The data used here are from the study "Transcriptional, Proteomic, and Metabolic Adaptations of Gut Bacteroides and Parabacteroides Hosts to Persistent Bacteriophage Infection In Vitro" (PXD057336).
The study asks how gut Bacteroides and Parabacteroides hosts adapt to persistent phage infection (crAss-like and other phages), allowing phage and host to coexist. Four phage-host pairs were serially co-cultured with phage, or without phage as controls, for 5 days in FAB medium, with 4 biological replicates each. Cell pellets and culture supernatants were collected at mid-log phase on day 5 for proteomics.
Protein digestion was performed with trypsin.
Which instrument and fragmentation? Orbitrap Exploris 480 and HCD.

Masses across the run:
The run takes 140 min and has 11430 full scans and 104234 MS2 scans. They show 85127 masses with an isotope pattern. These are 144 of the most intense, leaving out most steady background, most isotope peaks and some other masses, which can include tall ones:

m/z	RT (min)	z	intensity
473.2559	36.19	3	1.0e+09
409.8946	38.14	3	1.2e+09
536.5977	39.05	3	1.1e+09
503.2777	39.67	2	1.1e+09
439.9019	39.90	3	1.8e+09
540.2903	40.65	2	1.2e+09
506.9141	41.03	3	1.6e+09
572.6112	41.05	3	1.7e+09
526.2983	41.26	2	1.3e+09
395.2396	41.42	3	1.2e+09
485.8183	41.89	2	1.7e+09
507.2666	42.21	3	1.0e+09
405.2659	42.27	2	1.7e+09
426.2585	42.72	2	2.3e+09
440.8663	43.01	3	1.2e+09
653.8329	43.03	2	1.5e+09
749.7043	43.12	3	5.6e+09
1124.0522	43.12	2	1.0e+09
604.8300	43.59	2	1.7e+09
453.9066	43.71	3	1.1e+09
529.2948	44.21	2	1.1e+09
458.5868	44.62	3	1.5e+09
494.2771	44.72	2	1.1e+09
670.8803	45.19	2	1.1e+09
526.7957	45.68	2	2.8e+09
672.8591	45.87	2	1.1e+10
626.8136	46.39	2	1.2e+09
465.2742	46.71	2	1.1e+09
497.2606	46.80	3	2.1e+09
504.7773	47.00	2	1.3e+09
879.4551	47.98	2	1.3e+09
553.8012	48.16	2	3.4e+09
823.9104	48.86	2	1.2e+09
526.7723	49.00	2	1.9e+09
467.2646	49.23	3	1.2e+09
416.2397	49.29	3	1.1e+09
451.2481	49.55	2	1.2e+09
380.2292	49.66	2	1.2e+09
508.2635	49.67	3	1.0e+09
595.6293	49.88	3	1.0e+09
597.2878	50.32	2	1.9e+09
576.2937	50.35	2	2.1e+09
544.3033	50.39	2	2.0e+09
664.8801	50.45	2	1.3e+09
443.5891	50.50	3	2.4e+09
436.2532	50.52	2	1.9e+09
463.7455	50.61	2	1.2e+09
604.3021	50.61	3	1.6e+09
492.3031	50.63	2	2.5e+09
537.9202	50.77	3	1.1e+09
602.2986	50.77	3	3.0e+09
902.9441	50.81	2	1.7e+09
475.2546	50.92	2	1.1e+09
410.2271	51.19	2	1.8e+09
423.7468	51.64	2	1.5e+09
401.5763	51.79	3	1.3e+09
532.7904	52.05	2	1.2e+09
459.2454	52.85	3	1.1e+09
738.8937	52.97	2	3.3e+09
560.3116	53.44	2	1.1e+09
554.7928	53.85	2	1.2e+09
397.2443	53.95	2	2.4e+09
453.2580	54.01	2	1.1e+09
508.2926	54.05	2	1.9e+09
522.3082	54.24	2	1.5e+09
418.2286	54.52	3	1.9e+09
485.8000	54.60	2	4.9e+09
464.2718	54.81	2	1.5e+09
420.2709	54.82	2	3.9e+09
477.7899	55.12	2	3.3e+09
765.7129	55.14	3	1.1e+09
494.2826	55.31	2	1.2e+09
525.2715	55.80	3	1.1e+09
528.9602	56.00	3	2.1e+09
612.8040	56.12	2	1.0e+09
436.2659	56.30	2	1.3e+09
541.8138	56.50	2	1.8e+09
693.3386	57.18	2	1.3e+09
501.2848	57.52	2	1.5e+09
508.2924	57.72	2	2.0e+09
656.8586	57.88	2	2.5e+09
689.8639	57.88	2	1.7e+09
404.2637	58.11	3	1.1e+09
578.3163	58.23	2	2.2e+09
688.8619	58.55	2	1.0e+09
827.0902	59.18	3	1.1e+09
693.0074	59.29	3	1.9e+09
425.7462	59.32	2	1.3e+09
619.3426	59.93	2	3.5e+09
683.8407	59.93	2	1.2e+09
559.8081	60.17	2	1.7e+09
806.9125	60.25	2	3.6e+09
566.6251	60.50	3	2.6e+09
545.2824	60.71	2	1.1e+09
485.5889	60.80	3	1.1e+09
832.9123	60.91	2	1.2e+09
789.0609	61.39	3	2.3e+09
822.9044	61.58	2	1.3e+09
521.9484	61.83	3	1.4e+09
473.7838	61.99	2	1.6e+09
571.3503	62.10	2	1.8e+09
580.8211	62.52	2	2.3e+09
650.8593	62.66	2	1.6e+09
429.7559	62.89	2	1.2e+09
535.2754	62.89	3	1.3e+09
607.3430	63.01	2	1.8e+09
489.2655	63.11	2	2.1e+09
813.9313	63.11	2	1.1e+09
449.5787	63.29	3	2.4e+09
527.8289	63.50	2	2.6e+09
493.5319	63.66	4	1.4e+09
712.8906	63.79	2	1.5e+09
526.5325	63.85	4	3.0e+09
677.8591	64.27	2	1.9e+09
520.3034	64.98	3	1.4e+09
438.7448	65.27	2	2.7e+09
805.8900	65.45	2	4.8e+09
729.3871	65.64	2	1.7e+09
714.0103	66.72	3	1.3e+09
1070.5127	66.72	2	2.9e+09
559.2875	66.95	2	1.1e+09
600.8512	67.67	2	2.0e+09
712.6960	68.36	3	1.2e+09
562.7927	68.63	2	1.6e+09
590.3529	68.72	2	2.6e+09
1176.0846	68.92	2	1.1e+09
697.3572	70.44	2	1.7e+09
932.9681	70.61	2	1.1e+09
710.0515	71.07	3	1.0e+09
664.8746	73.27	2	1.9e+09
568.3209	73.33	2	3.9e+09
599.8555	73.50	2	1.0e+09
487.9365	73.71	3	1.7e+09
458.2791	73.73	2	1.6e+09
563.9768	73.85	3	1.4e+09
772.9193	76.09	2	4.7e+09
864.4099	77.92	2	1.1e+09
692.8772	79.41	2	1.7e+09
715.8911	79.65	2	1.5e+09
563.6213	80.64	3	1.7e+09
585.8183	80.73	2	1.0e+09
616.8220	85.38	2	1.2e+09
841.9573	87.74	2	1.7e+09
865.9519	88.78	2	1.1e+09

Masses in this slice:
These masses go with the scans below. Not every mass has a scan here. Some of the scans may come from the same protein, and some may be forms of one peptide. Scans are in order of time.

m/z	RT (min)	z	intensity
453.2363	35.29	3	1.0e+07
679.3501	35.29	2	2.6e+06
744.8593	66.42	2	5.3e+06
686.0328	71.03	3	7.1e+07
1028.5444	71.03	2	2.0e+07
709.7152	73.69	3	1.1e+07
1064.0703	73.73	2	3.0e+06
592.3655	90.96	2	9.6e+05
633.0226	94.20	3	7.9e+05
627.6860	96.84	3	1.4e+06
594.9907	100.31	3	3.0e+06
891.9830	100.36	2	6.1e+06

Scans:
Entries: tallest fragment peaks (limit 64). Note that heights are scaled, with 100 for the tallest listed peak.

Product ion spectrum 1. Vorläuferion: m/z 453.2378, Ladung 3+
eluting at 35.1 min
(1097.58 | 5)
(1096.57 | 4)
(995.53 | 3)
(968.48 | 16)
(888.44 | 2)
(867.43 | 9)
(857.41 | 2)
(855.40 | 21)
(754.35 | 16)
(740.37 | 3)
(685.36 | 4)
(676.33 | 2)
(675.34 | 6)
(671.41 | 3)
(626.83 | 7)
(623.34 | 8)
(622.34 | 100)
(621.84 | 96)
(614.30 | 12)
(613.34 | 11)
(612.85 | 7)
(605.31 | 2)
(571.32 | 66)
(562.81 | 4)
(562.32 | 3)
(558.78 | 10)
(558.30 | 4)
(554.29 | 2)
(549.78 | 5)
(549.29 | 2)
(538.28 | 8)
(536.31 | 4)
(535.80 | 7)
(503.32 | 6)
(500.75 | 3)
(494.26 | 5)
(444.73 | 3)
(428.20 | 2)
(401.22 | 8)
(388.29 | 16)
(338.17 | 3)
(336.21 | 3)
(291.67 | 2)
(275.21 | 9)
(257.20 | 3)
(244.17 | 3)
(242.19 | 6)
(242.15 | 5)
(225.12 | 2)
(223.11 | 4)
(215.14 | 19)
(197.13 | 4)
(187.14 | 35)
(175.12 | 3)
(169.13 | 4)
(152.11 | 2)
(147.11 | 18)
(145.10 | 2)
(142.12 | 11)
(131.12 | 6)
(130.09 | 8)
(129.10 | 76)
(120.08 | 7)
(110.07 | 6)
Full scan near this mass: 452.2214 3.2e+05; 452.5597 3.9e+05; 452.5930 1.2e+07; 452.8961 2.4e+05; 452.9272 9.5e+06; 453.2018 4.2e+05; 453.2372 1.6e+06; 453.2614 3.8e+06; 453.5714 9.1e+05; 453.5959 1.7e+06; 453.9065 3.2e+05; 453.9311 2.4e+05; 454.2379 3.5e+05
Putative peptide: LQEVNVHHPER
ID confidence: high
From: DUF4435 domain-containing protein (BILFYP9_03268, A0A6N2W9M3, Bacteroides intestinalis)
Ion assignments:
(1097.58 | 5) <unknown>
(1096.57 | 4) <unknown>
(995.53 | 3) <unknown>
(968.48 | 16) <unknown>
(888.44 | 2) <y(7)>
(867.43 | 9) <unknown>
(857.41 | 2) <unknown>
(855.40 | 21) <unknown>
(754.35 | 16) <unknown>
(740.37 | 3) <unknown>
(685.36 | 4) <unknown>
(676.33 | 2) <unknown>
(675.34 | 6) <y(5)>
(671.41 | 3) <unknown>
(626.83 | 7) <unknown>
(623.34 | 8) <unknown>
(622.34 | 100) <unknown>
(621.84 | 96) <unknown>
(614.30 | 12) <y(10)-NH3^2>
(613.34 | 11) <unknown>
(612.85 | 7) <unknown>
(605.31 | 2) <unknown>
(571.32 | 66) <unknown>
(562.81 | 4) <unknown>
(562.32 | 3) <unknown>
(558.78 | 10) <y(9)^2>
(558.30 | 4) <unknown>
(554.29 | 2) <unknown>
(549.78 | 5) <y(9)-H2O^2>
(549.29 | 2) <unknown>
(538.28 | 8) <y(4)>
(536.31 | 4) <unknown>
(535.80 | 7) <unknown>
(503.32 | 6) <unknown>
(500.75 | 3) <unknown>
(494.26 | 5) <y(8)^2>
(444.73 | 3) <y(7)^2>
(428.20 | 2) <unknown>
(401.22 | 8) <y(3)>
(388.29 | 16) <unknown>
(338.17 | 3) <y(5)^2>
(336.21 | 3) <unknown>
(291.67 | 2) <unknown>
(275.21 | 9) <unknown>
(257.20 | 3) <unknown>
(244.17 | 3) <unknown>
(242.19 | 6) <unknown>
(242.15 | 5) <b(2)>
(225.12 | 2) <b(2)-NH3>
(223.11 | 4) <unknown>
(215.14 | 19) <unknown>
(197.13 | 4) <unknown>
(187.14 | 35) <unknown>
(175.12 | 3) <y(1)>
(169.13 | 4) <unknown>
(152.11 | 2) <unknown>
(147.11 | 18) <unknown>
(145.10 | 2) <unknown>
(142.12 | 11) <unknown>
(131.12 | 6) <unknown>
(130.09 | 8) <unknown>
(129.10 | 76) <unknown>
(120.08 | 7) <unknown>
(110.07 | 6) <imm(H)>

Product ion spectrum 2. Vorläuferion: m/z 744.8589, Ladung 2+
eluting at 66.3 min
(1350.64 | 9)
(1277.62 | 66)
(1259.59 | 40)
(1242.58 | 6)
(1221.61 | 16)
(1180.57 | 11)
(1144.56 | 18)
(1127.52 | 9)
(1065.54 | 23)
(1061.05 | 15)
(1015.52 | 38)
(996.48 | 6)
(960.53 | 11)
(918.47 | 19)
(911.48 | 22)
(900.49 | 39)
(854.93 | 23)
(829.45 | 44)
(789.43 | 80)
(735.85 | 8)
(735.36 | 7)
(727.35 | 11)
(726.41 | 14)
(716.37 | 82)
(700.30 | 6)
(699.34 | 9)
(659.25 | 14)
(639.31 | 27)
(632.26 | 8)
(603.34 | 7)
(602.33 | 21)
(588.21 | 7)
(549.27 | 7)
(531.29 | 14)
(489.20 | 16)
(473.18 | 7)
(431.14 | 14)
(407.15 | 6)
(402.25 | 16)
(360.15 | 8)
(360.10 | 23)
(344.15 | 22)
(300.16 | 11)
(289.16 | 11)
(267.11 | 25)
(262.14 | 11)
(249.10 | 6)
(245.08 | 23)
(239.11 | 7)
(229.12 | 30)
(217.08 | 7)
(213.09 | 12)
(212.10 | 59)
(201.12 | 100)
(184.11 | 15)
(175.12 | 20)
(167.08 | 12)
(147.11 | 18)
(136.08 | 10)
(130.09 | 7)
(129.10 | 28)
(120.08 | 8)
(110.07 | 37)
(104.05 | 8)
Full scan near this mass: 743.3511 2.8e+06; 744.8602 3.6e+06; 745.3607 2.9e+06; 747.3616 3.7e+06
Putative peptide: PNPDFEPSGPYIR
ID confidence: very high
From: 5'-nucleotidase SurE (surE, A0A3E4KSM7, Bacteroides intestinalis)
Ion assignments:
(1350.64 | 9) <unknown>
(1277.62 | 66) <y(11)>
(1259.59 | 40) <unknown>
(1242.58 | 6) <unknown>
(1221.61 | 16) <unknown>
(1180.57 | 11) <y(10)>
(1144.56 | 18) <unknown>
(1127.52 | 9) <unknown>
(1065.54 | 23) <y(9)>
(1061.05 | 15) <unknown>
(1015.52 | 38) <unknown>
(996.48 | 6) <unknown>
(960.53 | 11) <unknown>
(918.47 | 19) <y(8)>
(911.48 | 22) <unknown>
(900.49 | 39) <unknown>
(854.93 | 23) <unknown>
(829.45 | 44) <unknown>
(789.43 | 80) <y(7)>
(735.85 | 8) <p-H2O^2>
(735.36 | 7) <unknown>
(727.35 | 11) <unknown>
(726.41 | 14) <unknown>
(716.37 | 82) <unknown>
(700.30 | 6) <b(6)>
(699.34 | 9) <unknown>
(659.25 | 14) <unknown>
(639.31 | 27) <y(11)^2>
(632.26 | 8) <unknown>
(603.34 | 7) <unknown>
(602.33 | 21) <unknown>
(588.21 | 7) <unknown>
(549.27 | 7) <unknown>
(531.29 | 14) <y(4)-NH3>
(489.20 | 16) <internal PDFE>
(473.18 | 7) <unknown>
(431.14 | 14) <unknown>
(407.15 | 6) <b(4)-NH3>
(402.25 | 16) <unknown>
(360.15 | 8) <internal PDF>
(360.10 | 23) <unknown>
(344.15 | 22) <unknown>
(300.16 | 11) <unknown>
(289.16 | 11) <unknown>
(267.11 | 25) <unknown>
(262.14 | 11) <unknown>
(249.10 | 6) <unknown>
(245.08 | 23) <unknown>
(239.11 | 7) <unknown>
(229.12 | 30) <unknown>
(217.08 | 7) <unknown>
(213.09 | 12) <unknown>
(212.10 | 59) <b(2)>
(201.12 | 100) <unknown>
(184.11 | 15) <a(2)>
(175.12 | 20) <y(1)>
(167.08 | 12) <unknown>
(147.11 | 18) <unknown>
(136.08 | 10) <imm(Y)>
(130.09 | 7) <unknown>
(129.10 | 28) <unknown>
(120.08 | 8) <imm(F)>
(110.07 | 37) <unknown>
(104.05 | 8) <unknown>

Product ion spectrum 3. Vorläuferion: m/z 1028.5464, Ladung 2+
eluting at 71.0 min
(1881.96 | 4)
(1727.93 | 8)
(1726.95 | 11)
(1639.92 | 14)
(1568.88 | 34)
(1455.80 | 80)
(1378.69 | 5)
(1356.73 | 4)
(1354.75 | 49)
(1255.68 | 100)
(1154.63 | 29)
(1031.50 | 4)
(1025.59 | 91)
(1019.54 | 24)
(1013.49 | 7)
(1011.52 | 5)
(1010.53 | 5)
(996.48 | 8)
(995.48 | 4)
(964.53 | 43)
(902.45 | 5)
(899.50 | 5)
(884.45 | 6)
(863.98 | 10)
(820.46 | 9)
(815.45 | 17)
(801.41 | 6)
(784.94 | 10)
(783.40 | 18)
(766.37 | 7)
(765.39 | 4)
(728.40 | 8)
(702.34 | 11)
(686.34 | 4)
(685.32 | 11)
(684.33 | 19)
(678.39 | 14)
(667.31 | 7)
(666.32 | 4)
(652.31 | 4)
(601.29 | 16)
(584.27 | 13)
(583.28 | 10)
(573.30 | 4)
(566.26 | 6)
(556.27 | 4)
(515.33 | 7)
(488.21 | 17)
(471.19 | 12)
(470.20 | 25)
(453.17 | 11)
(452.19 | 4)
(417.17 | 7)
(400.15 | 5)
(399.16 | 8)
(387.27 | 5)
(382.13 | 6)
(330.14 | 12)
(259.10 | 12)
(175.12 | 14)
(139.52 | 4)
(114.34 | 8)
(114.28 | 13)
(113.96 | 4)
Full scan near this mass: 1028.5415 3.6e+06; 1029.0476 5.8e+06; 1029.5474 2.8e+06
Putative peptide: SGNASALTVTEPIHYQLVR
ID confidence: very high
From: 5'-nucleotidase SurE (surE, A0A3E4KSM7, Bacteroides intestinalis)
Ion assignments:
(1881.96 | 4) <b(18)>
(1727.93 | 8) <unknown>
(1726.95 | 11) <y(15)>
(1639.92 | 14) <y(14)>
(1568.88 | 34) <y(13)>
(1455.80 | 80) <y(12)>
(1378.69 | 5) <b(14)>
(1356.73 | 4) <unknown>
(1354.75 | 49) <y(11)>
(1255.68 | 100) <y(10)>
(1154.63 | 29) <y(9)>
(1031.50 | 4) <b(11)>
(1025.59 | 91) <y(8)>
(1019.54 | 24) <p-H2O^2>
(1013.49 | 7) <b(11)-H2O>
(1011.52 | 5) <unknown>
(1010.53 | 5) <unknown>
(996.48 | 8) <unknown>
(995.48 | 4) <unknown>
(964.53 | 43) <unknown>
(902.45 | 5) <b(10)>
(899.50 | 5) <y(16)^2>
(884.45 | 6) <b(10)-H2O>
(863.98 | 10) <y(15)^2>
(820.46 | 9) <y(14)^2>
(815.45 | 17) <y(6)>
(801.41 | 6) <b(9)>
(784.94 | 10) <y(13)^2>
(783.40 | 18) <b(9)-H2O>
(766.37 | 7) <unknown>
(765.39 | 4) <unknown>
(728.40 | 8) <y(12)^2>
(702.34 | 11) <b(8)>
(686.34 | 4) <unknown>
(685.32 | 11) <unknown>
(684.33 | 19) <b(8)-H2O>
(678.39 | 14) <y(5)>
(667.31 | 7) <unknown>
(666.32 | 4) <unknown>
(652.31 | 4) <unknown>
(601.29 | 16) <b(7)>
(584.27 | 13) <b(7)-NH3>
(583.28 | 10) <b(7)-H2O>
(573.30 | 4) <a(7)>
(566.26 | 6) <unknown>
(556.27 | 4) <unknown>
(515.33 | 7) <y(4)>
(488.21 | 17) <b(6)>
(471.19 | 12) <b(6)-NH3>
(470.20 | 25) <b(6)-H2O>
(453.17 | 11) <unknown>
(452.19 | 4) <unknown>
(417.17 | 7) <b(5)>
(400.15 | 5) <b(5)-NH3>
(399.16 | 8) <b(5)-H2O>
(387.27 | 5) <y(3)>
(382.13 | 6) <unknown>
(330.14 | 12) <b(4)>
(259.10 | 12) <b(3)>
(175.12 | 14) <y(1)>
(139.52 | 4) <unknown>
(114.34 | 8) <unknown>
(114.28 | 13) <unknown>
(113.96 | 4) <unknown>

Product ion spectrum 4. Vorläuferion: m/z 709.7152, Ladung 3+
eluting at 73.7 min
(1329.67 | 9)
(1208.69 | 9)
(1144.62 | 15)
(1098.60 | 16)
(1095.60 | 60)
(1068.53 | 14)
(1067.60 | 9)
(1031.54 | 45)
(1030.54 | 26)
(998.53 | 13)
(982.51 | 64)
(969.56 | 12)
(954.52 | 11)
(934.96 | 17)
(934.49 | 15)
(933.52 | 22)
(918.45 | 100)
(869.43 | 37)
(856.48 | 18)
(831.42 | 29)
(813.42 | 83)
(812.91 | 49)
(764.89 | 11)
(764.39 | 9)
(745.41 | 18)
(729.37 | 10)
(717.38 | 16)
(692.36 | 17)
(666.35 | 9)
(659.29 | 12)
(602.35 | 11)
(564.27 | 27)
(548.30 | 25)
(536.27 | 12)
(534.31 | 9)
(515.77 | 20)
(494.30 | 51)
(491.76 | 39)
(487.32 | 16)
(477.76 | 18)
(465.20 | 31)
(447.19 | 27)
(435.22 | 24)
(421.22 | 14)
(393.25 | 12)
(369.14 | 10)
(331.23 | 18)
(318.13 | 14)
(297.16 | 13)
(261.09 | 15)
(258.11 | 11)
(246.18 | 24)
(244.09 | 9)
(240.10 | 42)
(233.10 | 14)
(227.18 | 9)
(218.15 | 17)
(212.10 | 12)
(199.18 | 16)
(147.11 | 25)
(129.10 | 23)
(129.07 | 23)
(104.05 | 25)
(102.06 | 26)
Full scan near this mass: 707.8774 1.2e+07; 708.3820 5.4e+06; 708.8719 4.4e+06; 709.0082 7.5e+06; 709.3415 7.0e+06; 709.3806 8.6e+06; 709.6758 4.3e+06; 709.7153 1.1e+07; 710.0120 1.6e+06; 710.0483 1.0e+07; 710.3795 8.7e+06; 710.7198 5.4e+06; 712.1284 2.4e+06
Putative peptide: MENQRPLILISNDDGVIAK at M+1
ID confidence: very high
From: 5'-nucleotidase SurE (surE, A0A3E4KSM7, Bacteroides intestinalis)
Ion assignments:
(1329.67 | 9) <unknown>
(1208.69 | 9) <b(10)>
(1144.62 | 15) <y(11)>
(1098.60 | 16) <unknown>
(1095.60 | 60) <b(9)>
(1068.53 | 14) <unknown>
(1067.60 | 9) <a(9)>
(1031.54 | 45) <y(10)>
(1030.54 | 26) <unknown>
(998.53 | 13) <unknown>
(982.51 | 64) <b(8)>
(969.56 | 12) <unknown>
(954.52 | 11) <a(8)>
(934.96 | 17) <unknown>
(934.49 | 15) <unknown>
(933.52 | 22) <unknown>
(918.45 | 100) <y(9)>
(869.43 | 37) <b(7)>
(856.48 | 18) <unknown>
(831.42 | 29) <y(8)>
(813.42 | 83) <y(8)-H2O>
(812.91 | 49) <unknown>
(764.89 | 11) <unknown>
(764.39 | 9) <unknown>
(745.41 | 18) <unknown>
(729.37 | 10) <unknown>
(717.38 | 16) <y(7)>
(692.36 | 17) <unknown>
(666.35 | 9) <unknown>
(659.29 | 12) <b(5)>
(602.35 | 11) <y(6)>
(564.27 | 27) <unknown>
(548.30 | 25) <b(9)^2>
(536.27 | 12) <unknown>
(534.31 | 9) <unknown>
(515.77 | 20) <unknown>
(494.30 | 51) <unknown>
(491.76 | 39) <b(8)^2>
(487.32 | 16) <y(5)>
(477.76 | 18) <unknown>
(465.20 | 31) <unknown>
(447.19 | 27) <unknown>
(435.22 | 24) <b(7)^2>
(421.22 | 14) <unknown>
(393.25 | 12) <unknown>
(369.14 | 10) <unknown>
(331.23 | 18) <y(3)>
(318.13 | 14) <unknown>
(297.16 | 13) <unknown>
(261.09 | 15) <b(2)>
(258.11 | 11) <unknown>
(246.18 | 24) <unknown>
(244.09 | 9) <internal EN>
(240.10 | 42) <unknown>
(233.10 | 14) <a(2)>
(227.18 | 9) <internal LI>
(218.15 | 17) <y(2)>
(212.10 | 12) <unknown>
(199.18 | 16) <internal LI-CO>
(147.11 | 25) <y(1)>
(129.10 | 23) <y(1)-H2O>
(129.07 | 23) <unknown>
(104.05 | 25) <imm(M)>
(102.06 | 26) <imm(E)>

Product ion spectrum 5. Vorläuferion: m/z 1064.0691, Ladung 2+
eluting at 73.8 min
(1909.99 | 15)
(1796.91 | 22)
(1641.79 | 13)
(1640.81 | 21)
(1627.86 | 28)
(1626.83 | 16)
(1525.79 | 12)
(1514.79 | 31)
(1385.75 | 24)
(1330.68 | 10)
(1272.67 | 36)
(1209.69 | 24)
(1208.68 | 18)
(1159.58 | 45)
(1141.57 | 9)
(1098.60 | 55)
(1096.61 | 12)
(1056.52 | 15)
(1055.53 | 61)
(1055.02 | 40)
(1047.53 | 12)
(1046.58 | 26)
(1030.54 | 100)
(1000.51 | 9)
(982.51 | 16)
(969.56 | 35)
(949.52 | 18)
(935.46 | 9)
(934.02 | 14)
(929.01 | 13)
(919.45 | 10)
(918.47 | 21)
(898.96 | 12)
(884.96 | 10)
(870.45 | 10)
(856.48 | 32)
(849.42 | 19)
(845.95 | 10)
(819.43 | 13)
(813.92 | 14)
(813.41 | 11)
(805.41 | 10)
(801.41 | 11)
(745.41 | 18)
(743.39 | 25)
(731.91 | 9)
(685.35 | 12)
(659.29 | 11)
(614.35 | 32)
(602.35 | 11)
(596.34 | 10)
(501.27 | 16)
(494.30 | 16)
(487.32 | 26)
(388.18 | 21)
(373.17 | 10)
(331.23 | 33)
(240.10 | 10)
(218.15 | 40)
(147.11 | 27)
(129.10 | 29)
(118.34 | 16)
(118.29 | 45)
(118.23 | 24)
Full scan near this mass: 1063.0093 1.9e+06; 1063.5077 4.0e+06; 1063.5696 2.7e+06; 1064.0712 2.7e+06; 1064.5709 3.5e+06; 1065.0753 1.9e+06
Putative peptide: MENQRPLILISN[Deamidated]DDGVIAK
ID confidence: high
From: 5'-nucleotidase SurE (surE, A0A3E4KSM7, Bacteroides intestinalis)
Ion assignments:
(1909.99 | 15) <b(17)>
(1796.91 | 22) <b(16)>
(1641.79 | 13) <unknown>
(1640.81 | 21) <b(14)>
(1627.86 | 28) <unknown>
(1626.83 | 16) <unknown>
(1525.79 | 12) <b(13)>
(1514.79 | 31) <unknown>
(1385.75 | 24) <unknown>
(1330.68 | 10) <unknown>
(1272.67 | 36) <unknown>
(1209.69 | 24) <b(10)+i>
(1208.68 | 18) <b(10)>
(1159.58 | 45) <unknown>
(1141.57 | 9) <unknown>
(1098.60 | 55) <unknown>
(1096.61 | 12) <unknown>
(1056.52 | 15) <unknown>
(1055.53 | 61) <p-NH3^2>
(1055.02 | 40) <unknown>
(1047.53 | 12) <unknown>
(1046.58 | 26) <unknown>
(1030.54 | 100) <unknown>
(1000.51 | 9) <unknown>
(982.51 | 16) <b(8)>
(969.56 | 35) <unknown>
(949.52 | 18) <unknown>
(935.46 | 9) <unknown>
(934.02 | 14) <y(17)^2>
(929.01 | 13) <unknown>
(919.45 | 10) <y(9)>
(918.47 | 21) <unknown>
(898.96 | 12) <b(16)^2>
(884.96 | 10) <unknown>
(870.45 | 10) <unknown>
(856.48 | 32) <unknown>
(849.42 | 19) <b(15)^2>
(845.95 | 10) <unknown>
(819.43 | 13) <unknown>
(813.92 | 14) <unknown>
(813.41 | 11) <unknown>
(805.41 | 10) <unknown>
(801.41 | 11) <unknown>
(745.41 | 18) <unknown>
(743.39 | 25) <unknown>
(731.91 | 9) <unknown>
(685.35 | 12) <unknown>
(659.29 | 11) <b(5)>
(614.35 | 32) <unknown>
(602.35 | 11) <y(6)>
(596.34 | 10) <b(10)-NH3^2>
(501.27 | 16) <unknown>
(494.30 | 16) <unknown>
(487.32 | 26) <y(5)>
(388.18 | 21) <unknown>
(373.17 | 10) <unknown>
(331.23 | 33) <y(3)>
(240.10 | 10) <unknown>
(218.15 | 40) <y(2)>
(147.11 | 27) <y(1)>
(129.10 | 29) <y(1)-H2O>
(118.34 | 16) <unknown>
(118.29 | 45) <unknown>
(118.23 | 24) <unknown>

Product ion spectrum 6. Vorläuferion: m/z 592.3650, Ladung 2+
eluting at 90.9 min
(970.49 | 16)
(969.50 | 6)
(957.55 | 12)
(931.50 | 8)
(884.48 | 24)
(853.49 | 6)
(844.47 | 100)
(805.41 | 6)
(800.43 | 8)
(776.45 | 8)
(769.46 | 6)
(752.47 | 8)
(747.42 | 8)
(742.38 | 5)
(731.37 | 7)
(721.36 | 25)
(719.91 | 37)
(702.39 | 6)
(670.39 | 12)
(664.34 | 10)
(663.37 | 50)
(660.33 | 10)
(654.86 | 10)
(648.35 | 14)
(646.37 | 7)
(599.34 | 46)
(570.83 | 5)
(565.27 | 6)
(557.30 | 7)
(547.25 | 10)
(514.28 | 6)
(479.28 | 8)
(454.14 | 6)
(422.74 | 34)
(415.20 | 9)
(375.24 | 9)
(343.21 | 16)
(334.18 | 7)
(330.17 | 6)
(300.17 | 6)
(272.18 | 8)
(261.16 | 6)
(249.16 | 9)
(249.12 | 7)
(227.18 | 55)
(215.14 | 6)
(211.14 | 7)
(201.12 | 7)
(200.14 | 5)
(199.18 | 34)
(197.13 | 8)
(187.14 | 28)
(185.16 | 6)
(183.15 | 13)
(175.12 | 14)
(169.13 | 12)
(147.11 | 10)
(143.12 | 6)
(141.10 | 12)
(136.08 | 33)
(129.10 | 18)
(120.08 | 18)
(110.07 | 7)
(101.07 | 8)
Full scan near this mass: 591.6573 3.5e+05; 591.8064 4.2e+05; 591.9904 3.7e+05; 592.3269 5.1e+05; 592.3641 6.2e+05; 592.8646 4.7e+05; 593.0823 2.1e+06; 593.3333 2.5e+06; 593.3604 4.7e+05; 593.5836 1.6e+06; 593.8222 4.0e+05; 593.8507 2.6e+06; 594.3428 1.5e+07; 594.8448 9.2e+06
Putative peptide: LLIPVC[Carbamidomethyl]TVLR
ID confidence: very high
From: DUF4435 domain-containing protein (BILFYP9_03268, A0A6N2W9M3, Bacteroides intestinalis)
Ion assignments:
(970.49 | 16) <unknown>
(969.50 | 6) <unknown>
(957.55 | 12) <y(8)>
(931.50 | 8) <unknown>
(884.48 | 24) <unknown>
(853.49 | 6) <unknown>
(844.47 | 100) <y(7)>
(805.41 | 6) <unknown>
(800.43 | 8) <unknown>
(776.45 | 8) <unknown>
(769.46 | 6) <unknown>
(752.47 | 8) <unknown>
(747.42 | 8) <y(6)>
(742.38 | 5) <unknown>
(731.37 | 7) <unknown>
(721.36 | 25) <unknown>
(719.91 | 37) <unknown>
(702.39 | 6) <unknown>
(670.39 | 12) <unknown>
(664.34 | 10) <unknown>
(663.37 | 50) <unknown>
(660.33 | 10) <unknown>
(654.86 | 10) <unknown>
(648.35 | 14) <y(5)>
(646.37 | 7) <unknown>
(599.34 | 46) <unknown>
(570.83 | 5) <unknown>
(565.27 | 6) <unknown>
(557.30 | 7) <unknown>
(547.25 | 10) <unknown>
(514.28 | 6) <unknown>
(479.28 | 8) <y(8)^2>
(454.14 | 6) <unknown>
(422.74 | 34) <y(7)^2>
(415.20 | 9) <unknown>
(375.24 | 9) <unknown>
(343.21 | 16) <unknown>
(334.18 | 7) <unknown>
(330.17 | 6) <unknown>
(300.17 | 6) <unknown>
(272.18 | 8) <unknown>
(261.16 | 6) <unknown>
(249.16 | 9) <unknown>
(249.12 | 7) <unknown>
(227.18 | 55) <b(2)>
(215.14 | 6) <unknown>
(211.14 | 7) <unknown>
(201.12 | 7) <unknown>
(200.14 | 5) <unknown>
(199.18 | 34) <a(2)>
(197.13 | 8) <unknown>
(187.14 | 28) <unknown>
(185.16 | 6) <unknown>
(183.15 | 13) <unknown>
(175.12 | 14) <y(1)>
(169.13 | 12) <unknown>
(147.11 | 10) <unknown>
(143.12 | 6) <unknown>
(141.10 | 12) <unknown>
(136.08 | 33) <unknown>
(129.10 | 18) <unknown>
(120.08 | 18) <unknown>
(110.07 | 7) <unknown>
(101.07 | 8) <unknown>
Likely interfering peptide: LGHADAVGPILQGIARPVNDLSR/4 at m/z 593.08, with y(3) 375.24, b(6) 565.27, b(7) 664.34, b(8) 721.36, y(7) 800.43, b(10) 931.50

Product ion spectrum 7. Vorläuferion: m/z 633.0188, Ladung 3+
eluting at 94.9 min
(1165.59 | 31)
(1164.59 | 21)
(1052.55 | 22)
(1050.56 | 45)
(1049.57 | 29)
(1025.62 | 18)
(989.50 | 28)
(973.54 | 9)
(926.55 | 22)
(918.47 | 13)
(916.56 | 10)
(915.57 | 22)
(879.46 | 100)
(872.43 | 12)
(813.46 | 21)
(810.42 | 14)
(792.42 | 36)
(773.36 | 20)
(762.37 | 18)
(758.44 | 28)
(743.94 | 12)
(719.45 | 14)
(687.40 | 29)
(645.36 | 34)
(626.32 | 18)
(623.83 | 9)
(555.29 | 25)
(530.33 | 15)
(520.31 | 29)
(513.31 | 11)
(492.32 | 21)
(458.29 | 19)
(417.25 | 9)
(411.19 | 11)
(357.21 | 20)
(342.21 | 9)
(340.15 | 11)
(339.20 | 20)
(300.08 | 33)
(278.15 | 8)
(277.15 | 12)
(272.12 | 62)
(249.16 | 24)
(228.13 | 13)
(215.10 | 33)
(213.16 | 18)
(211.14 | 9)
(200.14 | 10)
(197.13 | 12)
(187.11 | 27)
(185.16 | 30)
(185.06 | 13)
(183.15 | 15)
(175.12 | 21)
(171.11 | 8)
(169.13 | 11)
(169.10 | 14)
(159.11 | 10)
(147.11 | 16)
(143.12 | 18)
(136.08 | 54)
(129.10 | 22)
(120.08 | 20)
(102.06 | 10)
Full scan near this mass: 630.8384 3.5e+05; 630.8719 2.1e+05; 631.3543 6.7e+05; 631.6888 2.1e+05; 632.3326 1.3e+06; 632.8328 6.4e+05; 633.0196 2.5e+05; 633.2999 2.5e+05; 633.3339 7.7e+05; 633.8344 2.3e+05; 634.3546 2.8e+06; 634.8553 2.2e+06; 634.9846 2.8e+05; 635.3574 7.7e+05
Putative peptide: FLRPLGEIVVM[Oxidation]APDAPR
ID confidence: high
From: 5'-nucleotidase SurE (surE, A0A3E4KSM7, Bacteroides intestinalis)
Ion assignments:
(1165.59 | 31) <unknown>
(1164.59 | 21) <unknown>
(1052.55 | 22) <unknown>
(1050.56 | 45) <unknown>
(1049.57 | 29) <unknown>
(1025.62 | 18) <b(9)>
(989.50 | 28) <unknown>
(973.54 | 9) <unknown>
(926.55 | 22) <b(8)>
(918.47 | 13) <unknown>
(916.56 | 10) <unknown>
(915.57 | 22) <unknown>
(879.46 | 100) <unknown>
(872.43 | 12) <y(8)>
(813.46 | 21) <b(7)>
(810.42 | 14) <y(15)-NH3^2>
(792.42 | 36) <unknown>
(773.36 | 20) <y(7)>
(762.37 | 18) <unknown>
(758.44 | 28) <unknown>
(743.94 | 12) <unknown>
(719.45 | 14) <unknown>
(687.40 | 29) <unknown>
(645.36 | 34) <unknown>
(626.32 | 18) <y(6)>
(623.83 | 9) <unknown>
(555.29 | 25) <y(5)>
(530.33 | 15) <unknown>
(520.31 | 29) <unknown>
(513.31 | 11) <b(9)^2>
(492.32 | 21) <unknown>
(458.29 | 19) <unknown>
(417.25 | 9) <unknown>
(411.19 | 11) <unknown>
(357.21 | 20) <unknown>
(342.21 | 9) <unknown>
(340.15 | 11) <unknown>
(339.20 | 20) <unknown>
(300.08 | 33) <unknown>
(278.15 | 8) <y(5)^2>
(277.15 | 12) <unknown>
(272.12 | 62) <unknown>
(249.16 | 24) <unknown>
(228.13 | 13) <unknown>
(215.10 | 33) <unknown>
(213.16 | 18) <unknown>
(211.14 | 9) <unknown>
(200.14 | 10) <unknown>
(197.13 | 12) <unknown>
(187.11 | 27) <unknown>
(185.16 | 30) <unknown>
(185.06 | 13) <unknown>
(183.15 | 15) <unknown>
(175.12 | 21) <y(1)>
(171.11 | 8) <unknown>
(169.13 | 11) <unknown>
(169.10 | 14) <unknown>
(159.11 | 10) <unknown>
(147.11 | 16) <unknown>
(143.12 | 18) <unknown>
(136.08 | 54) <unknown>
(129.10 | 22) <unknown>
(120.08 | 20) <imm(F)>
(102.06 | 10) <imm(E)>
Likely interfering peptide: VDGLSFDILER/2 at m/z 632.33, with b(2) 215.10, b(3) 272.12, y(3) 417.25, y(4) 530.33, y(5) 645.36, y(6) 792.42, y(7) 879.46, y(9) 1049.57, y(10) 1164.59

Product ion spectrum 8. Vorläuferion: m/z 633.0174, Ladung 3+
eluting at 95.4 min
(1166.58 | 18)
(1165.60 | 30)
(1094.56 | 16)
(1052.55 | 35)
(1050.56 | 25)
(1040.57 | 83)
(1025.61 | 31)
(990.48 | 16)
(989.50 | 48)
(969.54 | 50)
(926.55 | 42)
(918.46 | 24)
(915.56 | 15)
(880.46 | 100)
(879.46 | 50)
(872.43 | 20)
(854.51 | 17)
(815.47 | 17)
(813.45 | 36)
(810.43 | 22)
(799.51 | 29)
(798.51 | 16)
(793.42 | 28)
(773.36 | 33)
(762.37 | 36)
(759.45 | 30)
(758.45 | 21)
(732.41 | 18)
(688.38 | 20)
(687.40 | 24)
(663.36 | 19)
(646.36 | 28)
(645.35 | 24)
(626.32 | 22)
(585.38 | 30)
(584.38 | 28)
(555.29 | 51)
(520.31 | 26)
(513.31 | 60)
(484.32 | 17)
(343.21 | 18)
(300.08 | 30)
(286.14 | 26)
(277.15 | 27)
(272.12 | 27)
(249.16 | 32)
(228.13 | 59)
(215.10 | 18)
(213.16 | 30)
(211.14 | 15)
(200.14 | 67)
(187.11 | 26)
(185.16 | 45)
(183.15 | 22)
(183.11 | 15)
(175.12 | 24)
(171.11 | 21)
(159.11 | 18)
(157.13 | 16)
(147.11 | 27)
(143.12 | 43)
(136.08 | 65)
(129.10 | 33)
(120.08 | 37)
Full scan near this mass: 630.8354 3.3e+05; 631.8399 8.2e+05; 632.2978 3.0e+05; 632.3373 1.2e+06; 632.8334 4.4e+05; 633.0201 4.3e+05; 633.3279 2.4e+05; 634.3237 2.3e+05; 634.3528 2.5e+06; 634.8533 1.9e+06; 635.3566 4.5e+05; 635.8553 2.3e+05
The same precursor as scan 7. Shared peaks include scan 7's b(8), b(9), b(9)^2, y(1), y(5), y(6), y(7) and y(8).
Putative peptide: FLRPLGEIVVM[Oxidation]APDAPR
ID confidence: very high
From: 5'-nucleotidase SurE (surE, A0A3E4KSM7, Bacteroides intestinalis)
Ion assignments:
(1166.58 | 18) <unknown>
(1165.60 | 30) <unknown>
(1094.56 | 16) <unknown>
(1052.55 | 35) <unknown>
(1050.56 | 25) <unknown>
(1040.57 | 83) <unknown>
(1025.61 | 31) <b(9)>
(990.48 | 16) <unknown>
(989.50 | 48) <unknown>
(969.54 | 50) <unknown>
(926.55 | 42) <b(8)>
(918.46 | 24) <unknown>
(915.56 | 15) <unknown>
(880.46 | 100) <unknown>
(879.46 | 50) <unknown>
(872.43 | 20) <y(8)>
(854.51 | 17) <unknown>
(815.47 | 17) <unknown>
(813.45 | 36) <b(7)>
(810.43 | 22) <y(15)-NH3^2>
(799.51 | 29) <unknown>
(798.51 | 16) <unknown>
(793.42 | 28) <unknown>
(773.36 | 33) <y(7)>
(762.37 | 36) <unknown>
(759.45 | 30) <unknown>
(758.45 | 21) <unknown>
(732.41 | 18) <unknown>
(688.38 | 20) <unknown>
(687.40 | 24) <unknown>
(663.36 | 19) <unknown>
(646.36 | 28) <unknown>
(645.35 | 24) <unknown>
(626.32 | 22) <y(6)>
(585.38 | 30) <unknown>
(584.38 | 28) <unknown>
(555.29 | 51) <y(5)>
(520.31 | 26) <unknown>
(513.31 | 60) <b(9)^2>
(484.32 | 17) <unknown>
(343.21 | 18) <y(3)>
(300.08 | 30) <unknown>
(286.14 | 26) <unknown>
(277.15 | 27) <unknown>
(272.12 | 27) <unknown>
(249.16 | 32) <unknown>
(228.13 | 59) <unknown>
(215.10 | 18) <unknown>
(213.16 | 30) <unknown>
(211.14 | 15) <unknown>
(200.14 | 67) <unknown>
(187.11 | 26) <unknown>
(185.16 | 45) <unknown>
(183.15 | 22) <unknown>
(183.11 | 15) <unknown>
(175.12 | 24) <y(1)>
(171.11 | 21) <unknown>
(159.11 | 18) <unknown>
(157.13 | 16) <unknown>
(147.11 | 27) <unknown>
(143.12 | 43) <unknown>
(136.08 | 65) <unknown>
(129.10 | 33) <unknown>
(120.08 | 37) <imm(F)>

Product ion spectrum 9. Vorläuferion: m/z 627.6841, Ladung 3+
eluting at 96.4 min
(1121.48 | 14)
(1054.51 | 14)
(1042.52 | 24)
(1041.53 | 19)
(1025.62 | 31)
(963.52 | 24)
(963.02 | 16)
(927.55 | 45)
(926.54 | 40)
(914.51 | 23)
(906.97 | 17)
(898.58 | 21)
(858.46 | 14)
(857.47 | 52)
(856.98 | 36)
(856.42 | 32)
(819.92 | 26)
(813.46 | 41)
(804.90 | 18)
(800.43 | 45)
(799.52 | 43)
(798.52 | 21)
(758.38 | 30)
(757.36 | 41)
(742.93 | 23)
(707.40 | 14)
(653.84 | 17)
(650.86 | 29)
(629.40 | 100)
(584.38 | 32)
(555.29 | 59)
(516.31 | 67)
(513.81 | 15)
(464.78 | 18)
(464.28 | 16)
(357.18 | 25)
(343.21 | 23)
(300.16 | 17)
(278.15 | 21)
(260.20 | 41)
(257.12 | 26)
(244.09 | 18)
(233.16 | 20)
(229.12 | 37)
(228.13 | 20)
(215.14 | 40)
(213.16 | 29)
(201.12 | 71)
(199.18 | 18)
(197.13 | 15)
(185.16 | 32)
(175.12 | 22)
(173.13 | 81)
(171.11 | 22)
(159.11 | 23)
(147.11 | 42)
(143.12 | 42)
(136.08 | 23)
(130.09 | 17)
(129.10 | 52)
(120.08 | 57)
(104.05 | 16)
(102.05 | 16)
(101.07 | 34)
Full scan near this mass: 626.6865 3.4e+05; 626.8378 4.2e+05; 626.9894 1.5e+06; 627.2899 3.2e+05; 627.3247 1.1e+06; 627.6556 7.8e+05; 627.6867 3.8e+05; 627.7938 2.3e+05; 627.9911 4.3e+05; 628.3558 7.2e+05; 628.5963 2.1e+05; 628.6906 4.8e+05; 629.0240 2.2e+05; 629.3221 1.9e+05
Compared with scan 8, this peptide measures about 16.00 Da lighter. Recurring here: that scan's b(7), b(8), b(9), y(1), y(3) and y(5). Shifted by that mass: scan 8's y(7) to 757.36.
Putative peptide: FLRPLGEIVVMAPDAPR
ID confidence: high
From: 5'-nucleotidase SurE (surE, A0A3E4KSM7, Bacteroides intestinalis)
Ion assignments:
(1121.48 | 14) <unknown>
(1054.51 | 14) <unknown>
(1042.52 | 24) <unknown>
(1041.53 | 19) <unknown>
(1025.62 | 31) <b(9)>
(963.52 | 24) <unknown>
(963.02 | 16) <unknown>
(927.55 | 45) <b(8)+i>
(926.54 | 40) <b(8)>
(914.51 | 23) <unknown>
(906.97 | 17) <unknown>
(898.58 | 21) <unknown>
(858.46 | 14) <unknown>
(857.47 | 52) <unknown>
(856.98 | 36) <unknown>
(856.42 | 32) <unknown>
(819.92 | 26) <unknown>
(813.46 | 41) <b(7)>
(804.90 | 18) <unknown>
(800.43 | 45) <unknown>
(799.52 | 43) <unknown>
(798.52 | 21) <unknown>
(758.38 | 30) <unknown>
(757.36 | 41) <y(7)>
(742.93 | 23) <unknown>
(707.40 | 14) <unknown>
(653.84 | 17) <unknown>
(650.86 | 29) <unknown>
(629.40 | 100) <unknown>
(584.38 | 32) <unknown>
(555.29 | 59) <y(5)>
(516.31 | 67) <unknown>
(513.81 | 15) <unknown>
(464.78 | 18) <unknown>
(464.28 | 16) <unknown>
(357.18 | 25) <unknown>
(343.21 | 23) <y(3)>
(300.16 | 17) <internal LGE>
(278.15 | 21) <y(5)^2>
(260.20 | 41) <unknown>
(257.12 | 26) <unknown>
(244.09 | 18) <unknown>
(233.16 | 20) <a(2)>
(229.12 | 37) <unknown>
(228.13 | 20) <unknown>
(215.14 | 40) <unknown>
(213.16 | 29) <unknown>
(201.12 | 71) <unknown>
(199.18 | 18) <unknown>
(197.13 | 15) <unknown>
(185.16 | 32) <unknown>
(175.12 | 22) <y(1)>
(173.13 | 81) <unknown>
(171.11 | 22) <unknown>
(159.11 | 23) <unknown>
(147.11 | 42) <unknown>
(143.12 | 42) <unknown>
(136.08 | 23) <unknown>
(130.09 | 17) <unknown>
(129.10 | 52) <unknown>
(120.08 | 57) <imm(F)>
(104.05 | 16) <imm(M)>
(102.05 | 16) <imm(E)>
(101.07 | 34) <unknown>

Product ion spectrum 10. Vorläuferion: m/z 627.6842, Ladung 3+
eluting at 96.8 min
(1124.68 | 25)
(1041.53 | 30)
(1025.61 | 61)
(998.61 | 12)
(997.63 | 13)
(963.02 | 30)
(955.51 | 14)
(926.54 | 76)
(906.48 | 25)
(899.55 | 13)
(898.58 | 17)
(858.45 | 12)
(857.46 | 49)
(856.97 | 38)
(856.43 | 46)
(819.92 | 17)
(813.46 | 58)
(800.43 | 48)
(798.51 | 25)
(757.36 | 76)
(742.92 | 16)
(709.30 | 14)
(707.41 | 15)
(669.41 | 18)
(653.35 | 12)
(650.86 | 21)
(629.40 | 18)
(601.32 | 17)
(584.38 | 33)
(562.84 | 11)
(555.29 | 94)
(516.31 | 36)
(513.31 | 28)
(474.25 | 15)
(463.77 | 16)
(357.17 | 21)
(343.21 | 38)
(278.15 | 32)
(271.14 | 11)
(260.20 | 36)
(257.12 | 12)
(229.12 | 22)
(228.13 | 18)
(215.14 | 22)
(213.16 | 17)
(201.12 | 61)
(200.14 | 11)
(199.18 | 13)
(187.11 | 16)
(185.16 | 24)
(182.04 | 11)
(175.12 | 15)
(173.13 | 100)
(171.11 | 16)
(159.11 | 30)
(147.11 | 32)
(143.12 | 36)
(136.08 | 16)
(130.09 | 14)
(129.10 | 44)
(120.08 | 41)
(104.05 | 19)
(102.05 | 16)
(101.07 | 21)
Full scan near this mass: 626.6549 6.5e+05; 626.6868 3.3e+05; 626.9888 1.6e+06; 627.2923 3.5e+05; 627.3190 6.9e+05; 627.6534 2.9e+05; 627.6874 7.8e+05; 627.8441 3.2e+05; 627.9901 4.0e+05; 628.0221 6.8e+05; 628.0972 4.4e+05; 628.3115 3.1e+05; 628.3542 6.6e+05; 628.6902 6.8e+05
Same precursor as scan 9 and at about the same time. Shared peaks include that scan's b(7), b(8), b(9), y(1), y(3), y(5), y(5)^2 and y(7).
Putative peptide: FLRPLGEIVVMAPDAPR
ID confidence: high
From: 5'-nucleotidase SurE (surE, A0A3E4KSM7, Bacteroides intestinalis)
Ion assignments:
(1124.68 | 25) <b(10)>
(1041.53 | 30) <unknown>
(1025.61 | 61) <b(9)>
(998.61 | 12) <unknown>
(997.63 | 13) <unknown>
(963.02 | 30) <unknown>
(955.51 | 14) <y(9)>
(926.54 | 76) <b(8)>
(906.48 | 25) <unknown>
(899.55 | 13) <unknown>
(898.58 | 17) <unknown>
(858.45 | 12) <unknown>
(857.46 | 49) <unknown>
(856.97 | 38) <unknown>
(856.43 | 46) <y(8)>
(819.92 | 17) <unknown>
(813.46 | 58) <b(7)>
(800.43 | 48) <unknown>
(798.51 | 25) <unknown>
(757.36 | 76) <y(7)>
(742.92 | 16) <unknown>
(709.30 | 14) <unknown>
(707.41 | 15) <unknown>
(669.41 | 18) <unknown>
(653.35 | 12) <unknown>
(650.86 | 21) <unknown>
(629.40 | 18) <unknown>
(601.32 | 17) <unknown>
(584.38 | 33) <unknown>
(562.84 | 11) <b(10)^2>
(555.29 | 94) <y(5)>
(516.31 | 36) <unknown>
(513.31 | 28) <b(9)^2>
(474.25 | 15) <unknown>
(463.77 | 16) <b(8)^2>
(357.17 | 21) <unknown>
(343.21 | 38) <y(3)>
(278.15 | 32) <y(5)^2>
(271.14 | 11) <unknown>
(260.20 | 36) <unknown>
(257.12 | 12) <unknown>
(229.12 | 22) <unknown>
(228.13 | 18) <unknown>
(215.14 | 22) <unknown>
(213.16 | 17) <unknown>
(201.12 | 61) <unknown>
(200.14 | 11) <unknown>
(199.18 | 13) <unknown>
(187.11 | 16) <unknown>
(185.16 | 24) <unknown>
(182.04 | 11) <unknown>
(175.12 | 15) <y(1)>
(173.13 | 100) <unknown>
(171.11 | 16) <unknown>
(159.11 | 30) <unknown>
(147.11 | 32) <unknown>
(143.12 | 36) <unknown>
(136.08 | 16) <unknown>
(130.09 | 14) <unknown>
(129.10 | 44) <unknown>
(120.08 | 41) <imm(F)>
(104.05 | 19) <imm(M)>
(102.05 | 16) <imm(E)>
(101.07 | 21) <unknown>

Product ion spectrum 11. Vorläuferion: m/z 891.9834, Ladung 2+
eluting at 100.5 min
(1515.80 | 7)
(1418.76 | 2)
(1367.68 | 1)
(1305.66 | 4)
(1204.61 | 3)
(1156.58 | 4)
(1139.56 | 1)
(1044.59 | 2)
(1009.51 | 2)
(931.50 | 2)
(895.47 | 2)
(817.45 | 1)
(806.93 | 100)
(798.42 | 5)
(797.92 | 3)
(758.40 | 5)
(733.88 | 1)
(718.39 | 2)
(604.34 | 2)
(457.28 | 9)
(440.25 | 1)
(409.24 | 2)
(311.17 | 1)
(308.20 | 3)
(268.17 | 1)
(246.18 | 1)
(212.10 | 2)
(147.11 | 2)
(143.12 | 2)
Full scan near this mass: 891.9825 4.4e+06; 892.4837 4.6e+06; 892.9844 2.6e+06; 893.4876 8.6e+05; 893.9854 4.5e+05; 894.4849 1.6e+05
Putative peptide: GLPPLTC[Carbamidomethyl]LNVNFPNVK
ID confidence: very high
From: 5'-nucleotidase SurE (surE, A0A3E4KSM7, Bacteroides intestinalis)
Ion assignments:
(1515.80 | 7) <y(13)>
(1418.76 | 2) <y(12)>
(1367.68 | 1) <unknown>
(1305.66 | 4) <y(11)>
(1204.61 | 3) <y(10)>
(1156.58 | 4) <unknown>
(1139.56 | 1) <unknown>
(1044.59 | 2) <y(9)>
(1009.51 | 2) <unknown>
(931.50 | 2) <y(8)>
(895.47 | 2) <unknown>
(817.45 | 1) <y(7)>
(806.93 | 100) <y(14)^2>
(798.42 | 5) <y(14)-NH3^2>
(797.92 | 3) <y(14)-H2O^2>
(758.40 | 5) <y(13)^2>
(733.88 | 1) <unknown>
(718.39 | 2) <y(6)>
(604.34 | 2) <y(5)>
(457.28 | 9) <y(4)>
(440.25 | 1) <y(4)-NH3>
(409.24 | 2) <internal PPLT>
(311.17 | 1) <internal PNV>
(308.20 | 3) <internal LPP>
(268.17 | 1) <b(3)>
(246.18 | 1) <y(2)>
(212.10 | 2) <internal PN>
(147.11 | 2) <y(1)>
(143.12 | 2) <a(2)>

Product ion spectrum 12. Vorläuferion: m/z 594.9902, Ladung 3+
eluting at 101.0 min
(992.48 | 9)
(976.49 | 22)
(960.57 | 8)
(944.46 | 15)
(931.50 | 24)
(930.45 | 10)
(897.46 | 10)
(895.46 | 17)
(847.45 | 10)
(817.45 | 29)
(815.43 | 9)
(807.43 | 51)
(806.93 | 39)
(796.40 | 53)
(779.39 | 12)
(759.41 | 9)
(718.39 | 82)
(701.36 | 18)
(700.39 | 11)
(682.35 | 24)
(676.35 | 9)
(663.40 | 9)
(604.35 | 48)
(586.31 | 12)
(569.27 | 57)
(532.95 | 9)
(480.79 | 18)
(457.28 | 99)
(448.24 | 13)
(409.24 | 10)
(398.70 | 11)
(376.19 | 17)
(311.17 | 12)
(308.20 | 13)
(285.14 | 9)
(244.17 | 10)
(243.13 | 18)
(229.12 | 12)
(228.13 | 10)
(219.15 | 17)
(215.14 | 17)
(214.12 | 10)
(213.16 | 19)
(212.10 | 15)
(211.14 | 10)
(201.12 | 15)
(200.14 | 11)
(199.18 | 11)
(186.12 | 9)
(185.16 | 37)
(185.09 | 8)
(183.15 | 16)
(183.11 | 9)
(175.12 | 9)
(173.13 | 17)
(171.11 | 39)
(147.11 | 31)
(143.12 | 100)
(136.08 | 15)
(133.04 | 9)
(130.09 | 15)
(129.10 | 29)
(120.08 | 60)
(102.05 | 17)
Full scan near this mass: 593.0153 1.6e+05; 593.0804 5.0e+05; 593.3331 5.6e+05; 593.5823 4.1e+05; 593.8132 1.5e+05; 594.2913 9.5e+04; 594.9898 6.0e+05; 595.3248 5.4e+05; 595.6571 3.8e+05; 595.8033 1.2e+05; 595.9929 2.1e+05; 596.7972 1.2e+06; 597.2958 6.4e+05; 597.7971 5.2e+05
Same neutral mass as scan 11, in a different charge state and at about the same time. The peaks in common include that scan's y(1), y(4), y(5), y(6), y(7), y(8) and y(14)^2.
Putative peptide: GLPPLTC[Carbamidomethyl]LNVNFPNVK
ID confidence: high
From: 5'-nucleotidase SurE (surE, A0A3E4KSM7, Bacteroides intestinalis)
Ion assignments:
(992.48 | 9) <unknown>
(976.49 | 22) <unknown>
(960.57 | 8) <unknown>
(944.46 | 15) <unknown>
(931.50 | 24) <y(8)>
(930.45 | 10) <unknown>
(897.46 | 10) <unknown>
(895.46 | 17) <unknown>
(847.45 | 10) <unknown>
(817.45 | 29) <y(7)>
(815.43 | 9) <unknown>
(807.43 | 51) <y(14)^2+i>
(806.93 | 39) <y(14)^2>
(796.40 | 53) <unknown>
(779.39 | 12) <unknown>
(759.41 | 9) <unknown>
(718.39 | 82) <y(6)>
(701.36 | 18) <y(6)-NH3>
(700.39 | 11) <unknown>
(682.35 | 24) <internal PPLTC[Carbamidomethyl]L>
(676.35 | 9) <unknown>
(663.40 | 9) <unknown>
(604.35 | 48) <y(5)>
(586.31 | 12) <unknown>
(569.27 | 57) <internal PPLTC[Carbamidomethyl]>
(532.95 | 9) <unknown>
(480.79 | 18) <unknown>
(457.28 | 99) <y(4)>
(448.24 | 13) <unknown>
(409.24 | 10) <internal PPLT>
(398.70 | 11) <unknown>
(376.19 | 17) <unknown>
(311.17 | 12) <internal PNV>
(308.20 | 13) <internal LPP>
(285.14 | 9) <unknown>
(244.17 | 10) <unknown>
(243.13 | 18) <unknown>
(229.12 | 12) <unknown>
(228.13 | 10) <internal LN>
(219.15 | 17) <unknown>
(215.14 | 17) <internal LT>
(214.12 | 10) <internal NV>
(213.16 | 19) <unknown>
(212.10 | 15) <internal PN>
(211.14 | 10) <internal LP>
(201.12 | 15) <unknown>
(200.14 | 11) <internal LN-CO>
(199.18 | 11) <unknown>
(186.12 | 9) <internal NV-CO>
(185.16 | 37) <unknown>
(185.09 | 8) <unknown>
(183.15 | 16) <internal LP-CO>
(183.11 | 9) <unknown>
(175.12 | 9) <unknown>
(173.13 | 17) <unknown>
(171.11 | 39) <b(2)>
(147.11 | 31) <y(1)>
(143.12 | 100) <a(2)>
(136.08 | 15) <unknown>
(133.04 | 9) <imm(C(cam))>
(130.09 | 15) <y(1)-NH3>
(129.10 | 29) <y(1)-H2O>
(120.08 | 60) <imm(F)>
(102.05 | 17) <unknown>

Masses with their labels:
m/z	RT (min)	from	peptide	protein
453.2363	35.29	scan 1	LQEVNVHHPER	DUF4435 domain-containing protein (A0A6N2W9M3)
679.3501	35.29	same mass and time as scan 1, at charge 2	LQEVNVHHPER	DUF4435 domain-containing protein (A0A6N2W9M3)
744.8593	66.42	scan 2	PNPDFEPSGPYIR	surE
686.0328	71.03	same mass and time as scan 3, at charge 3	SGNASALTVTEPIHYQLVR	surE
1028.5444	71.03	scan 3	SGNASALTVTEPIHYQLVR	surE
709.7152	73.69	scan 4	MENQRPLILISNDDGVIAK at M+1	surE
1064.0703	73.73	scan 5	MENQRPLILISN[Deamidated]DDGVIAK	surE
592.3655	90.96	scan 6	LLIPVC[Carbamidomethyl]TVLR	DUF4435 domain-containing protein (A0A6N2W9M3)
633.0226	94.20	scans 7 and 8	FLRPLGEIVVM[Oxidation]APDAPR	surE
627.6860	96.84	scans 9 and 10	FLRPLGEIVVMAPDAPR	surE
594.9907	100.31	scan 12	GLPPLTC[Carbamidomethyl]LNVNFPNVK	surE
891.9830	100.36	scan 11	GLPPLTC[Carbamidomethyl]LNVNFPNVK	surE

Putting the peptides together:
- Scans 1 and 6: 2 peptides of DUF4435 domain-containing protein (BILFYP9_03268, A0A6N2W9M3, Bacteroides intestinalis). These scans cover residues 191-201 and 262-271 of its 333 residues.
- Scans 2, 3, 4, 5, 7, 8, 9, 10, 11 and 12: 5 peptides of 5'-nucleotidase SurE (surE, A0A3E4KSM7, Bacteroides intestinalis). These scans cover residues 1-19, 27-62, 138-150 and 160-175 of its 254 residues.